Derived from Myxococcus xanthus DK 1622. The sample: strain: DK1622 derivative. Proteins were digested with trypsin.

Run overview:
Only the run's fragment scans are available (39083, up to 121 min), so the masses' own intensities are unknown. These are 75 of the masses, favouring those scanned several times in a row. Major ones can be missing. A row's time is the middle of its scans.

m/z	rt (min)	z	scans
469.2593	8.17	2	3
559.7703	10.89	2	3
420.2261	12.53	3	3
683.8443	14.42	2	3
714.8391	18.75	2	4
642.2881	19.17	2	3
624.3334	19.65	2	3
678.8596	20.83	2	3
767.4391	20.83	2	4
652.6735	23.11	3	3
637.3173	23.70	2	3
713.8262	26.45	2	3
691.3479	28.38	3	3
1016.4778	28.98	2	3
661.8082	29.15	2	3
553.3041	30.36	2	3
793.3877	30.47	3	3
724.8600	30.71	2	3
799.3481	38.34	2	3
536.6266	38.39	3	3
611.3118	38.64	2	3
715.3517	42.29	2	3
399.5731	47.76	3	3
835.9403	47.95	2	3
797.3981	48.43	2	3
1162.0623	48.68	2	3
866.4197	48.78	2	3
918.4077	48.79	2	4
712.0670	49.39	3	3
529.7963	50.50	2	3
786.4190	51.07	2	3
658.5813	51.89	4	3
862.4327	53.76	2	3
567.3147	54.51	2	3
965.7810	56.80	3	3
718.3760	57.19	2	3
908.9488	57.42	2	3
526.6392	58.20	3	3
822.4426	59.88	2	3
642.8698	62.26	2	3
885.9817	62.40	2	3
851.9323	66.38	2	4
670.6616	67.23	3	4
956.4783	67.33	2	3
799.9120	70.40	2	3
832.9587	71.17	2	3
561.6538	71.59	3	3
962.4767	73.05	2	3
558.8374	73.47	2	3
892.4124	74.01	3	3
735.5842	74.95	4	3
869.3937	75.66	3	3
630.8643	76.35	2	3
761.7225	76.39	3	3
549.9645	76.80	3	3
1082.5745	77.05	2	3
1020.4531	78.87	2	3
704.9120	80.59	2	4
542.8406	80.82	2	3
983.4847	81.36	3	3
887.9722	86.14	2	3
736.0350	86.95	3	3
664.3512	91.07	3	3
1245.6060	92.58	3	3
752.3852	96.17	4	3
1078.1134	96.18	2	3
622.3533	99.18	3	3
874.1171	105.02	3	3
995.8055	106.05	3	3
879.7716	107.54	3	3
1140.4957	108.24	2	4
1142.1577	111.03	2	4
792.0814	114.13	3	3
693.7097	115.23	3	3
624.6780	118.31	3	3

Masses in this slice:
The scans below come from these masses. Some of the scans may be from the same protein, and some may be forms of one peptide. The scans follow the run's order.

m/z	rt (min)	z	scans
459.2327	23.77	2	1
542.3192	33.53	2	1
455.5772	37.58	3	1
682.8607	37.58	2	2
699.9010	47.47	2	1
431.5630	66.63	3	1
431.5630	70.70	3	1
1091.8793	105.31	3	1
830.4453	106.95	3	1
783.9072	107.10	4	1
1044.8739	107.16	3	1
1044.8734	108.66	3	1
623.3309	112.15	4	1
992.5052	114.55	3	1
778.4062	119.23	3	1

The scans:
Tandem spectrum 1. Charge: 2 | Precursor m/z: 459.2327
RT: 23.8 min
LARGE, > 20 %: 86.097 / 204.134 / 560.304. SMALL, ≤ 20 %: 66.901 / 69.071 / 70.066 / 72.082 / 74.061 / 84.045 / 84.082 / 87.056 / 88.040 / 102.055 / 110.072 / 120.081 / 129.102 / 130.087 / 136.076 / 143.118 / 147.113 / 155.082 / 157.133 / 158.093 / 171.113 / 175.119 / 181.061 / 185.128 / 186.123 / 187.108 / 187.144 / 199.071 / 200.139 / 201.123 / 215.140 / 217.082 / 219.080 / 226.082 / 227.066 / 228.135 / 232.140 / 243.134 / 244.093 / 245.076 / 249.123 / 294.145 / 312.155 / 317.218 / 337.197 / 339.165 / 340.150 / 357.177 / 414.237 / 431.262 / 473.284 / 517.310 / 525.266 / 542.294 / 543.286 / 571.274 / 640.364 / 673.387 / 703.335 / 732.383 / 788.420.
What it could be:
- EDIENLGK (0.99)
Identified fragments: 147.11 y1; 204.13 y2; 317.22 y3; 431.26 y4; 560.30 y5; 673.39 y6; 337.20 y6^2; 788.42 y7; 245.08 b2; 129.10 y1-H2O; 130.09 y1-NH3; 186.12 y2-H2O; 187.11 y2-NH3; 414.24 y4-NH3; 542.29 y5-H2O; 227.07 b2-H2O; 340.15 b3-H2O; 102.06 a1; 217.08 a2; 143.12 internal LG-CO; 171.11 internal LG; 200.14 internal NL-CO; 215.14 internal IE-CO; 226.08 internal EN-H2O; 228.14 internal NL; 243.13 internal IE; 244.09 internal EN; 339.17 internal IEN-H2O; 357.18 internal IEN; 84.05 imm E-H2O; 84.08 imm K-NH3; 86.10 imm L/I; 87.06 imm N; 88.04 imm D

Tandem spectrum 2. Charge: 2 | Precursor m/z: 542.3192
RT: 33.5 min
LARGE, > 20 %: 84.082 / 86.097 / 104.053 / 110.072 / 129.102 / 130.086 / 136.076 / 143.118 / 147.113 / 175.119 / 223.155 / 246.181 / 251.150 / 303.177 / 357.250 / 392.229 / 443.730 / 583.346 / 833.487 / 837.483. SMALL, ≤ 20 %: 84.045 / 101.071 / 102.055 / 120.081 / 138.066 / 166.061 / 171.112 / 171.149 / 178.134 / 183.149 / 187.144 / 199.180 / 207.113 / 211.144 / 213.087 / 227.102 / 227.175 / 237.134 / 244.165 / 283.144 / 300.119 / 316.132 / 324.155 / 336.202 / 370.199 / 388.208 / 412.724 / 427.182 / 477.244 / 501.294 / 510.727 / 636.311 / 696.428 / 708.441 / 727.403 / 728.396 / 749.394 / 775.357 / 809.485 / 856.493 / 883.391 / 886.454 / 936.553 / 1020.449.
What it could be:
- HIHLPEPIK (0.99)
Identified fragments: 147.11 y1; 357.25 y3; 583.35 y5; 696.43 y6; 833.49 y7; 251.15 b2; 388.21 b3; 501.29 b4; 412.72 b7^2; 129.10 y1-H2O; 130.09 y1-NH3; 370.20 b3-H2O; 223.16 a2; 183.15 internal LP-CO; 211.14 internal LP; 227.10 internal PE; 324.16 internal PEP; 477.24 internal HLPE; 84.05 imm E-H2O; 84.08 imm K-NH3; 86.10 imm L/I; 102.06 imm E; 110.07 imm H

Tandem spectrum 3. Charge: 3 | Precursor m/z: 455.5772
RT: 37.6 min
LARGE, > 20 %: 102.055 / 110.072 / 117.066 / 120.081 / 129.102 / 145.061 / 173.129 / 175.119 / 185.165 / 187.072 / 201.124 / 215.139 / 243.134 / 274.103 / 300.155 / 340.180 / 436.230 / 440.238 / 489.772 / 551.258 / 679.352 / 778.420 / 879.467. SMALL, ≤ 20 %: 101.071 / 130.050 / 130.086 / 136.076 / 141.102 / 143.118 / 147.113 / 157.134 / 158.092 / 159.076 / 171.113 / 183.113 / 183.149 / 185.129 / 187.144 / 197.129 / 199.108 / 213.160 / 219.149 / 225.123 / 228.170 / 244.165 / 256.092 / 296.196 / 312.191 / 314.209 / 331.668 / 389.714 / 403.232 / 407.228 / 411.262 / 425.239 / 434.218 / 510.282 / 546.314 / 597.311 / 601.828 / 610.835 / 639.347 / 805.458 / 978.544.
What it could be:
- SGELVTVKDGFGR (0.99)
Identified fragments: 175.12 y1; 436.23 y4; 551.26 y5; 679.35 y6; 340.18 y6^2; 778.42 y7; 389.71 y7^2; 879.47 y8; 440.24 y8^2; 978.54 y9; 489.77 y9^2; 546.31 y10^2; 610.84 y11^2; 639.35 y12^2; 145.06 b2; 274.10 b3; 158.09 y1-NH3; 331.67 y6-NH3^2; 601.83 y11-H2O^2; 256.09 b3-H2O; 117.07 a2; 159.08 internal GE-CO; 173.13 internal VT-CO; 183.11 internal VT-H2O; 185.17 internal LV-CO; 187.07 internal GE; 201.12 internal VT; 213.16 internal LV; 215.14 internal EL-CO; 225.12 internal EL-H2O; 228.17 internal VK; 243.13 internal EL; 296.20 internal LVT-H2O; 300.16 internal GEL; 314.21 internal LVT; 102.06 imm E; 120.08 imm F

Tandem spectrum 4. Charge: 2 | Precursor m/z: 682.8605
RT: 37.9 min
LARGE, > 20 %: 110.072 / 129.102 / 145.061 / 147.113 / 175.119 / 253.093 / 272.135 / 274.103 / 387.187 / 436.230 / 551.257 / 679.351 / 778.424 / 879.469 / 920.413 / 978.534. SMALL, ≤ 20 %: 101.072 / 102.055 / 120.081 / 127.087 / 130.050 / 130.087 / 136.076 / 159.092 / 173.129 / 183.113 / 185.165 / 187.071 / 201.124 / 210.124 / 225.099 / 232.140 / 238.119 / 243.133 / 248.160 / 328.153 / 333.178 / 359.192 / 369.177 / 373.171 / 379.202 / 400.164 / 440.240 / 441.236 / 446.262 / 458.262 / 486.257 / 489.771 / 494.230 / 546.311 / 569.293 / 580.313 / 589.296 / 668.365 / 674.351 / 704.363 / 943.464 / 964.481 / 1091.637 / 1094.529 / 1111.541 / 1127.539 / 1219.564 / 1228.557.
Same neutral mass as scan 3, in a different charge state and at about the same time. Recurring here: that scan's y5, y6, y7, y8, y8^2, y9, y9^2 and y10^2.
What it could be:
- SGELVTVKDGFGR (0.99)
Identified fragments: 175.12 y1; 232.14 y2; 436.23 y4; 551.26 y5; 679.35 y6; 778.42 y7; 879.47 y8; 440.24 y8^2; 978.53 y9; 489.77 y9^2; 546.31 y10^2; 145.06 b2; 274.10 b3; 387.19 b4; 486.26 b5; 369.18 b4-H2O; 569.29 b6-H2O; 668.37 b7-H2O; 359.19 a4; 458.26 a5; 674.35 prec-NH3^2; 173.13 internal VT-CO; 183.11 internal VT-H2O; 187.07 internal GE; 201.12 internal VT; 243.13 internal EL; 102.06 imm E; 120.08 imm F
Apparently also in the isolation window: RDGFTEVDLGEK, 2+, precursor 683.33. Ions: 147.11 y1; 272.14 b2; 333.18 y3; 446.26 y4; 920.41 b8; 1219.56 b11

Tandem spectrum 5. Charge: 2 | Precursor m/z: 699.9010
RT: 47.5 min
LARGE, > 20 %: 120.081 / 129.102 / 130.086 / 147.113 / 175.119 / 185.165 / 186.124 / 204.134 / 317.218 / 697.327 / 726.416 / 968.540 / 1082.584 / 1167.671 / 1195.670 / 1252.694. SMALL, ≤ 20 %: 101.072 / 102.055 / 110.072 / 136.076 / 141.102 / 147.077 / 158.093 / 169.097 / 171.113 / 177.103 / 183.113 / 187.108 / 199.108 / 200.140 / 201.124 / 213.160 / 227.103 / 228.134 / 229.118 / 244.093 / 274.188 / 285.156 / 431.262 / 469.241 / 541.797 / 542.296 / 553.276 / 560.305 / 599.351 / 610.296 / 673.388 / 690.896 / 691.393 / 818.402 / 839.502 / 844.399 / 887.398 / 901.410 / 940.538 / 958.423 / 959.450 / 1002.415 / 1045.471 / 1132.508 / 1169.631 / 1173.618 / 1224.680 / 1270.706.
Relative to scan 1, the neutral mass is about 481.34 Da heavier. Shared peaks include that scan's y1, y2, y3, y4, y5 and y6. Shifted by that mass: scan 1's b2 to 726.42 (b6 here).
What it could be:
- VILREDIENLGK (0.99)
Identified fragments: 147.11 y1; 204.13 y2; 317.22 y3; 431.26 y4; 560.31 y5; 673.39 y6; 213.16 b2; 726.42 b6; 839.50 b7; 968.54 b8; 1082.58 b9; 541.80 b9^2; 1195.67 b10; 1252.69 b11; 129.10 y1-H2O; 130.09 y1-NH3; 186.12 y2-H2O; 187.11 y2-NH3; 542.30 y5-H2O; 185.17 a2; 1167.67 a10; 690.90 prec-H2O^2; 691.39 prec-NH3^2; 171.11 internal LG; 200.14 internal NL-CO; 201.12 internal DI-CO; 228.13 internal NL; 229.12 internal DI; 244.09 internal EN; 285.16 internal NLG; 102.06 imm E

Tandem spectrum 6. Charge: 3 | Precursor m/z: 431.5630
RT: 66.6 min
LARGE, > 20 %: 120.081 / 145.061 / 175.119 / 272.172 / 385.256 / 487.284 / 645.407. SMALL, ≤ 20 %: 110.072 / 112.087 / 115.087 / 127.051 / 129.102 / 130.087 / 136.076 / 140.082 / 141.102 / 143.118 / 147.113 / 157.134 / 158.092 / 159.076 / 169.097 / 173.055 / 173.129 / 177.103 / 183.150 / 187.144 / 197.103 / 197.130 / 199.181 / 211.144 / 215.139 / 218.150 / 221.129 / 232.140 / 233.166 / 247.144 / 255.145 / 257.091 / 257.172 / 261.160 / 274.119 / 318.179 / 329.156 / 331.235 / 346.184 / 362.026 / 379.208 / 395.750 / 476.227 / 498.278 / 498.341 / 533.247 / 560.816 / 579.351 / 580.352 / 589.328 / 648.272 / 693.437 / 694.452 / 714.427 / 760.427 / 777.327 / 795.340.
What it could be:
- DGFGRN(deam)FLLPR (0.99)
Identified fragments: 175.12 y1; 272.17 y2; 385.26 y3; 498.34 y4; 645.41 y5; 760.43 y6; 487.28 y8^2; 560.82 y9^2; 589.33 y10^2; 173.06 b2; 533.25 b5; 648.27 b6; 795.34 b7; 158.09 y1-NH3; 255.15 y2-NH3; 777.33 b7-H2O; 145.06 a2; 183.15 internal LP-CO; 211.14 internal LP; 233.17 internal FL-CO; 261.16 internal FL; 329.16 internal GRN(deam); 476.23 internal FGRN(deam); 112.09 imm R-NH3; 120.08 imm F

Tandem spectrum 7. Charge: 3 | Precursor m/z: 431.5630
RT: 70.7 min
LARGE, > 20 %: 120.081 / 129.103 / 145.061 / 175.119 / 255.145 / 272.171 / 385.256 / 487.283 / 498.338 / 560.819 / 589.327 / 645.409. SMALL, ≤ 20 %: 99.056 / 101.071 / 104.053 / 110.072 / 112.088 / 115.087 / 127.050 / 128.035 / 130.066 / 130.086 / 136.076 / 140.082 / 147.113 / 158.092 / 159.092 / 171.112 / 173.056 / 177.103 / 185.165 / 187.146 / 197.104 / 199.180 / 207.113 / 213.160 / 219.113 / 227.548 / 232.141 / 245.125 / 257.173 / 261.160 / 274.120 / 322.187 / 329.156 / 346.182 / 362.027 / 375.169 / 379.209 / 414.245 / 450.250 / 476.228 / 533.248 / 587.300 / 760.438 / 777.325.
Same precursor as scan 6, but 4 min later. Recurring here: that scan's y2, y3, y4, y5, y6, y8^2, y9^2 and y10^2.
What it could be:
- DGFGRN(deam)FLLPR (0.99)
Identified fragments: 175.12 y1; 272.17 y2; 385.26 y3; 498.34 y4; 645.41 y5; 760.44 y6; 487.28 y8^2; 560.82 y9^2; 589.33 y10^2; 173.06 b2; 533.25 b5; 158.09 y1-NH3; 255.15 y2-NH3; 777.33 b7-H2O; 145.06 a2; 261.16 internal FL; 329.16 internal GRN(deam); 476.23 internal FGRN(deam); 112.09 imm R-NH3; 120.08 imm F

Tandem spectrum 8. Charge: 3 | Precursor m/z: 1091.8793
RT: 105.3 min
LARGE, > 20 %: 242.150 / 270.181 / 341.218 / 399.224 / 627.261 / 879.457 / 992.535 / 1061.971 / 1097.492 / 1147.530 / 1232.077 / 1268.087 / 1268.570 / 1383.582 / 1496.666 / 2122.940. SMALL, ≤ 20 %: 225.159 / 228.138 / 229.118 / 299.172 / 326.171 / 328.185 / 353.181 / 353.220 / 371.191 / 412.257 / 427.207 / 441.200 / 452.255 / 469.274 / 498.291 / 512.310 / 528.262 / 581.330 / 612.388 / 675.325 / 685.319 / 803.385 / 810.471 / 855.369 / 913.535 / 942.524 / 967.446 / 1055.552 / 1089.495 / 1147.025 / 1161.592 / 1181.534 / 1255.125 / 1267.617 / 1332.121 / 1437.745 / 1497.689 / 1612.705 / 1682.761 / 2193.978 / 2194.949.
What it could be:
- GLVEVLQAGLVAPIDDADLDSGGTYQFTHDR with an M+1 precursor (0.98)
Identified fragments: 427.21 y3; 528.26 y4; 675.33 y5; 803.39 y6; 1181.53 y10; 1268.57 y11; 1383.58 y12; 1496.67 y13; 1682.76 y15; 2122.94 y19; 1061.97 y19^2; 2193.98 y20; 1097.49 y20^2; 1147.03 y21^2; 1232.08 y23^2; 1267.62 y24^2; 270.18 b3; 399.22 b4; 498.29 b5; 810.47 b8; 229.12 internal VE; 242.15 internal LQ; 326.17 internal PID; 328.19 internal VEV; 341.22 internal VLQ; 412.26 internal VLQA; 441.20 internal PIDD; 627.26 internal PIDDAD; 1147.53 y21^2 13C

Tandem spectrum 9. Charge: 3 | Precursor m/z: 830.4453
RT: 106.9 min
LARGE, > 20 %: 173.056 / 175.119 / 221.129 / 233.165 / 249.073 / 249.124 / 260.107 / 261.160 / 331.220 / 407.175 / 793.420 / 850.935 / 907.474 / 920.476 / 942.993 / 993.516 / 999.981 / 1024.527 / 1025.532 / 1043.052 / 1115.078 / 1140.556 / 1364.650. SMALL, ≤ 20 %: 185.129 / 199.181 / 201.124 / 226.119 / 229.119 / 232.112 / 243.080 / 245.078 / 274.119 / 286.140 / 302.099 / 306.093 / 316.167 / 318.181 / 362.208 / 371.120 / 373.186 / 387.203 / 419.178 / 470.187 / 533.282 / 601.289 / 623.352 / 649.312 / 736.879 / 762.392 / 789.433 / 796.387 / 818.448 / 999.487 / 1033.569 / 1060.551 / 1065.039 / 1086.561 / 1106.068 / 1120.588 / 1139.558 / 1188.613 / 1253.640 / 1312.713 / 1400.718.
What it could be:
- LFGSVTALDIAEAVAAEGQSIDRR (0.90)
Identified fragments: 175.12 y1; 331.22 y2; 736.88 y14^2; 793.42 y15^2; 850.94 y16^2; 907.47 y17^2; 942.99 y18^2; 993.52 y19^2; 1043.05 y20^2; 1086.56 y21^2; 1115.08 y22^2; 1188.61 y23^2; 261.16 b2; 318.18 b3; 1106.07 y22-H2O^2; 387.20 b4-H2O; 233.17 a2; 185.13 internal AL; 201.12 internal VT; 229.12 internal LD

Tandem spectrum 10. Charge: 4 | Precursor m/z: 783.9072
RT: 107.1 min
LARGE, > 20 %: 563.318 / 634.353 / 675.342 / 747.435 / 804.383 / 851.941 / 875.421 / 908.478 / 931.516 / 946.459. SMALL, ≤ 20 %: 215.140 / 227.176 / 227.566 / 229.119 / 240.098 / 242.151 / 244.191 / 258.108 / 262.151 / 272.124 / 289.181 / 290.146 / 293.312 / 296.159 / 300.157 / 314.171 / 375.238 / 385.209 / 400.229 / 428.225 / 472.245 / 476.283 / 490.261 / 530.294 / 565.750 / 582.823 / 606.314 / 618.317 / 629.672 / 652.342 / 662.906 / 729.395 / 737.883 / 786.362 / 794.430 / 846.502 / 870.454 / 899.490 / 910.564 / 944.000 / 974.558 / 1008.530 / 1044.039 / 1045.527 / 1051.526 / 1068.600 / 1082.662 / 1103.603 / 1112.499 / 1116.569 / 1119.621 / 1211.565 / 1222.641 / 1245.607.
What it could be:
- RVGDQDKLFGSVTALDIAEAVAAEGQSIDR with an M+1 precursor (0.99)
Identified fragments: 290.15 y2; 490.26 y4; 618.32 y5; 675.34 y6; 804.38 y7; 875.42 y8; 946.46 y9; 1045.53 y10; 1245.61 y12; 428.23 b4; 1116.57 b10; 737.88 b14^2; 794.43 b15^2; 851.94 b16^2; 908.48 b17^2; 944.00 b18^2; 629.67 b18^3; 1008.53 b19^2; 1044.04 b20^2; 472.25 y4-H2O; 1222.64 y24-NH3^2; 400.23 a4; 229.12 internal LD; 240.10 internal AEG-H2O; 242.15 internal AVA; 258.11 internal AEG; 272.12 internal VGD; 296.16 internal IAE-H2O; 300.16 internal ALD; 314.17 internal IAE; 385.21 internal IAEA

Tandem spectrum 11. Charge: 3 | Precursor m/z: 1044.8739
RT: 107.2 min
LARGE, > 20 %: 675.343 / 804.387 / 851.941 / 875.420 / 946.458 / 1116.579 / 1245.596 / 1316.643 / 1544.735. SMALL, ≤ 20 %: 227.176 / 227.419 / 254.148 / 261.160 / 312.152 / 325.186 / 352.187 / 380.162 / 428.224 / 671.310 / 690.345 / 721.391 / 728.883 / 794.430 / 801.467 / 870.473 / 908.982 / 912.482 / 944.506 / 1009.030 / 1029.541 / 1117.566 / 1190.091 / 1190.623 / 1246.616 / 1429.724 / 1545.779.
What it could be:
- RVGDQDKLFGSVTALDIAEAVAAEGQSIDR with an M+1 precursor (0.90)
Identified fragments: 675.34 y6; 804.39 y7; 875.42 y8; 946.46 y9; 1245.60 y12; 1316.64 y13; 1429.72 y14; 1544.74 y15; 428.22 b4; 671.31 b6; 912.48 b8; 1116.58 b10; 794.43 b15^2; 851.94 b16^2; 728.88 b14-H2O^2; 261.16 internal LF

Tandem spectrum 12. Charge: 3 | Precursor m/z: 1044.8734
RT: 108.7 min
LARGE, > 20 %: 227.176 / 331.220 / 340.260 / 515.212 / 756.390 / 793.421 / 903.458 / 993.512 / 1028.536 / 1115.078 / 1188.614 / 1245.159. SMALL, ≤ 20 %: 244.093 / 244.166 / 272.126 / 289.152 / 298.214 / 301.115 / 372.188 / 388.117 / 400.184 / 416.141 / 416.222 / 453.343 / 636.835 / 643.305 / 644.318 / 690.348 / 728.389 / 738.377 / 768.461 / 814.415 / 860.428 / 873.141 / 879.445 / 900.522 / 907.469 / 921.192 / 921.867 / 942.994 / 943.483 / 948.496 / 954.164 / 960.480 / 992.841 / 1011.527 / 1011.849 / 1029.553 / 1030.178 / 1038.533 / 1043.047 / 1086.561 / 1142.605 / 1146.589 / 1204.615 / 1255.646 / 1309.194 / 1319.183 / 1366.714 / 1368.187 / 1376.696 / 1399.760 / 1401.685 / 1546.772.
What it could be:
- VGDQDKLFGSVTALDIAEAVAAEGQSIDRR with an M+1 precursor (0.99)
Identified fragments: 331.22 y2; 416.22 y7^2; 636.84 y12^2; 793.42 y15^2; 907.47 y17^2; 942.99 y18^2; 993.51 y19^2; 1043.05 y20^2; 1115.08 y22^2; 1188.61 y23^2; 1245.16 y24^2; 1309.19 y25^2; 1366.71 y26^2; 954.16 y27^3; 272.13 b3; 400.18 b4; 515.21 b5; 643.31 b6; 756.39 b7; 903.46 b8; 960.48 b9; 1146.59 b11; 1546.77 b15; 1086.56 b22^2; 814.42 y7-NH3; 1255.65 y12-NH3; 738.38 b7-H2O; 372.19 a4; 728.39 a7; 1038.53 prec-H2O^3; 244.09 internal DQ; 301.12 internal GDQ; 416.14 internal GDQD

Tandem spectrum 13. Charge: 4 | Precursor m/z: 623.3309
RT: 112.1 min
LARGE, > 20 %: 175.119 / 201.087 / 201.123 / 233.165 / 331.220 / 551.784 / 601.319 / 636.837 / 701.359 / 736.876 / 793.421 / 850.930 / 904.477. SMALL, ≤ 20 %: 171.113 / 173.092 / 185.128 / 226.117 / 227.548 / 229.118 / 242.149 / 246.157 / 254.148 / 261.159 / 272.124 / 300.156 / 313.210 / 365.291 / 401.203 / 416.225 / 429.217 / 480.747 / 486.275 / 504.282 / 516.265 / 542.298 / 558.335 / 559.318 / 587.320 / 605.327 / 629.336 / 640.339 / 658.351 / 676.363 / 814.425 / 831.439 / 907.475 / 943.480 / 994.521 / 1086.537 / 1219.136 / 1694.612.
What it could be:
- LFGSVTALDIAEAVAAEGQSIDRR with an M+1 precursor (0.99)
Identified fragments: 175.12 y1; 331.22 y2; 831.44 y7; 416.23 y7^2; 480.75 y8^2; 516.27 y9^2; 551.78 y10^2; 601.32 y11^2; 636.84 y12^2; 701.36 y13^2; 736.88 y14^2; 793.42 y15^2; 850.93 y16^2; 907.48 y17^2; 261.16 b2; 504.28 b5; 605.33 b6; 676.36 b7; 904.48 b9; 313.21 y2-H2O; 429.22 y3-NH3; 629.34 y5-NH3; 814.43 y7-NH3; 486.28 b5-H2O; 587.32 b6-H2O; 658.35 b7-H2O; 233.17 a2; 171.11 internal AV; 173.09 internal TA; 185.13 internal AL; 201.09 internal AE; 201.12 internal VT; 229.12 internal LD; 242.15 internal AVA; 272.12 internal AEA; 300.16 internal ALD; 401.20 internal TALD

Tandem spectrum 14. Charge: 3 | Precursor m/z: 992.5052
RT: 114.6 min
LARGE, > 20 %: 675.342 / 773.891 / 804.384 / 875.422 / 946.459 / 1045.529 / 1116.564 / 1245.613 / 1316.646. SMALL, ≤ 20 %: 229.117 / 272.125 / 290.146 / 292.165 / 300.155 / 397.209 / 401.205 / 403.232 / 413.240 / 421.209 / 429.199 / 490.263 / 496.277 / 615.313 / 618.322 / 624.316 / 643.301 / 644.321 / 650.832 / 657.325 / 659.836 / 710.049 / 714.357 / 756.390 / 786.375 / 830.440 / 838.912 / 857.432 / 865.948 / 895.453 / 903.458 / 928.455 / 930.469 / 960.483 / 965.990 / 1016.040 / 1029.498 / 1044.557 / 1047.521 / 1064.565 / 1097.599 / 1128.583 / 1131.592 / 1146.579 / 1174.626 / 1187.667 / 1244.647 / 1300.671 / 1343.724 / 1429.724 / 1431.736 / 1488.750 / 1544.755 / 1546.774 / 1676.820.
What it could be:
- VGDQDKLFGSVTALDIAEAVAAEGQSIDR (0.99)
Identified fragments: 290.15 y2; 403.23 y3; 490.26 y4; 618.32 y5; 675.34 y6; 804.38 y7; 875.42 y8; 946.46 y9; 1045.53 y10; 1116.56 y11; 1245.61 y12; 1316.65 y13; 1429.72 y14; 1544.76 y15; 272.13 b3; 643.30 b6; 756.39 b7; 903.46 b8; 960.48 b9; 1146.58 b11; 624.32 b12^2; 659.84 b13^2; 1431.74 b14; 1546.77 b15; 773.89 b15^2; 830.44 b16^2; 865.95 b17^2; 930.47 b18^2; 965.99 b19^2; 786.38 y7-H2O; 928.46 y9-H2O; 1029.50 b10-H2O; 615.31 b12-H2O^2; 650.83 b13-H2O^2; 857.43 b17-NH3^2; 229.12 internal LD; 300.16 internal ALD; 401.21 internal TALD; 413.24 internal ALDI; 429.20 internal DIAE
Apparently also in the isolation window: YKELQDIIAILGMDELSEDDKLVVAR, 3+, precursor 992.85. Ions: 292.17 b2; 421.21 b3; 1187.67 b10; 1488.75 y13; 1676.82 y15

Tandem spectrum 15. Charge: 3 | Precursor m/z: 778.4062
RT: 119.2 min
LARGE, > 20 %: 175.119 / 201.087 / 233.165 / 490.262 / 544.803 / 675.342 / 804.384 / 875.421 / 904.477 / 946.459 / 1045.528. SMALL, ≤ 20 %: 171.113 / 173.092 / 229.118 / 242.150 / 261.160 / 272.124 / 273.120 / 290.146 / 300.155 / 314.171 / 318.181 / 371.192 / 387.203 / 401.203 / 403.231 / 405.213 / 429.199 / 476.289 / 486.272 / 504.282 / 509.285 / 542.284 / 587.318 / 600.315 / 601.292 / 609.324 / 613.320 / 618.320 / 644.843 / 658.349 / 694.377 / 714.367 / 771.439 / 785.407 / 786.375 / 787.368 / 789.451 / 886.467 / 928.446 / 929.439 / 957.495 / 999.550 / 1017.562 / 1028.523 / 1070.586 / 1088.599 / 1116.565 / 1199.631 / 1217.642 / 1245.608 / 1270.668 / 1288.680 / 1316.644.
Compared with scan 9, the neutral mass is about 156.12 Da lighter. Shared peaks include scan 9's b2, b3 and y1.
What it could be:
- LFGSVTALDIAEAVAAEGQSIDR (0.99)
Identified fragments: 175.12 y1; 290.15 y2; 403.23 y3; 490.26 y4; 618.32 y5; 675.34 y6; 804.38 y7; 875.42 y8; 946.46 y9; 1045.53 y10; 1116.57 y11; 1245.61 y12; 1316.64 y13; 261.16 b2; 318.18 b3; 405.21 b4; 504.28 b5; 789.45 b8; 904.48 b9; 1017.56 b10; 1088.60 b11; 1217.64 b12; 1288.68 b13; 273.12 y2-NH3; 600.32 y5-H2O; 601.29 y5-NH3; 786.38 y7-H2O; 928.45 y9-H2O; 929.44 y9-NH3; 1028.52 y21-NH3^2; 387.20 b4-H2O; 486.27 b5-H2O; 587.32 b6-H2O; 771.44 b8-H2O; 886.47 b9-H2O; 999.55 b10-H2O; 1070.59 b11-H2O; 1199.63 b12-H2O; 1270.67 b13-H2O; 233.17 a2; 476.29 a5; 171.11 internal AV; 173.09 internal TA; 201.09 internal AE; 229.12 internal LD; 242.15 internal AVA; 272.12 internal AEA; 300.16 internal ALD; 314.17 internal IAE; 371.19 internal AEAV; 401.20 internal TALD; 429.20 internal DIAE

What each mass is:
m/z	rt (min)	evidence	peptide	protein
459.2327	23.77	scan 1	EDIENLGK	rplI
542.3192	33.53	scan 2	HIHLPEPIK	rplI
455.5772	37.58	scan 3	SGELVTVKDGFGR	rplI
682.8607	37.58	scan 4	SGELVTVKDGFGR	rplI
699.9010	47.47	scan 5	VILREDIENLGK	rplI
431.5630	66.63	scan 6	DGFGRN(deam)FLLPR	rplI
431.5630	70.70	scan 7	DGFGRN(deam)FLLPR	rplI
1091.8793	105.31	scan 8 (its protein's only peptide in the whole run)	GLVEVLQAGLVAPIDDADLDSGGTYQFTHDR with an M+1 precursor	histidine kinase (Q1D542) (rests on one peptide)
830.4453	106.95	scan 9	LFGSVTALDIAEAVAAEGQSIDRR	rplI
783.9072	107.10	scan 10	RVGDQDKLFGSVTALDIAEAVAAEGQSIDR with an M+1 precursor	rplI
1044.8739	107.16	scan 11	RVGDQDKLFGSVTALDIAEAVAAEGQSIDR with an M+1 precursor	rplI
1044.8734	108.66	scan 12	VGDQDKLFGSVTALDIAEAVAAEGQSIDRR with an M+1 precursor	rplI
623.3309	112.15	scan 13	LFGSVTALDIAEAVAAEGQSIDRR with an M+1 precursor	rplI
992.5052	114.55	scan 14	VGDQDKLFGSVTALDIAEAVAAEGQSIDR	rplI
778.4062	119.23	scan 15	LFGSVTALDIAEAVAAEGQSIDR	rplI

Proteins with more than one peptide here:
- Scans 1, 2, 3, 4, 5, 6, 7, 9, 10, 11, 12, 13, 14 and 15: 10 peptides of Large ribosomal subunit protein bL9 (rplI, Q1D289). These scans cover residues 3-33 and 82-121 of its 147 residues.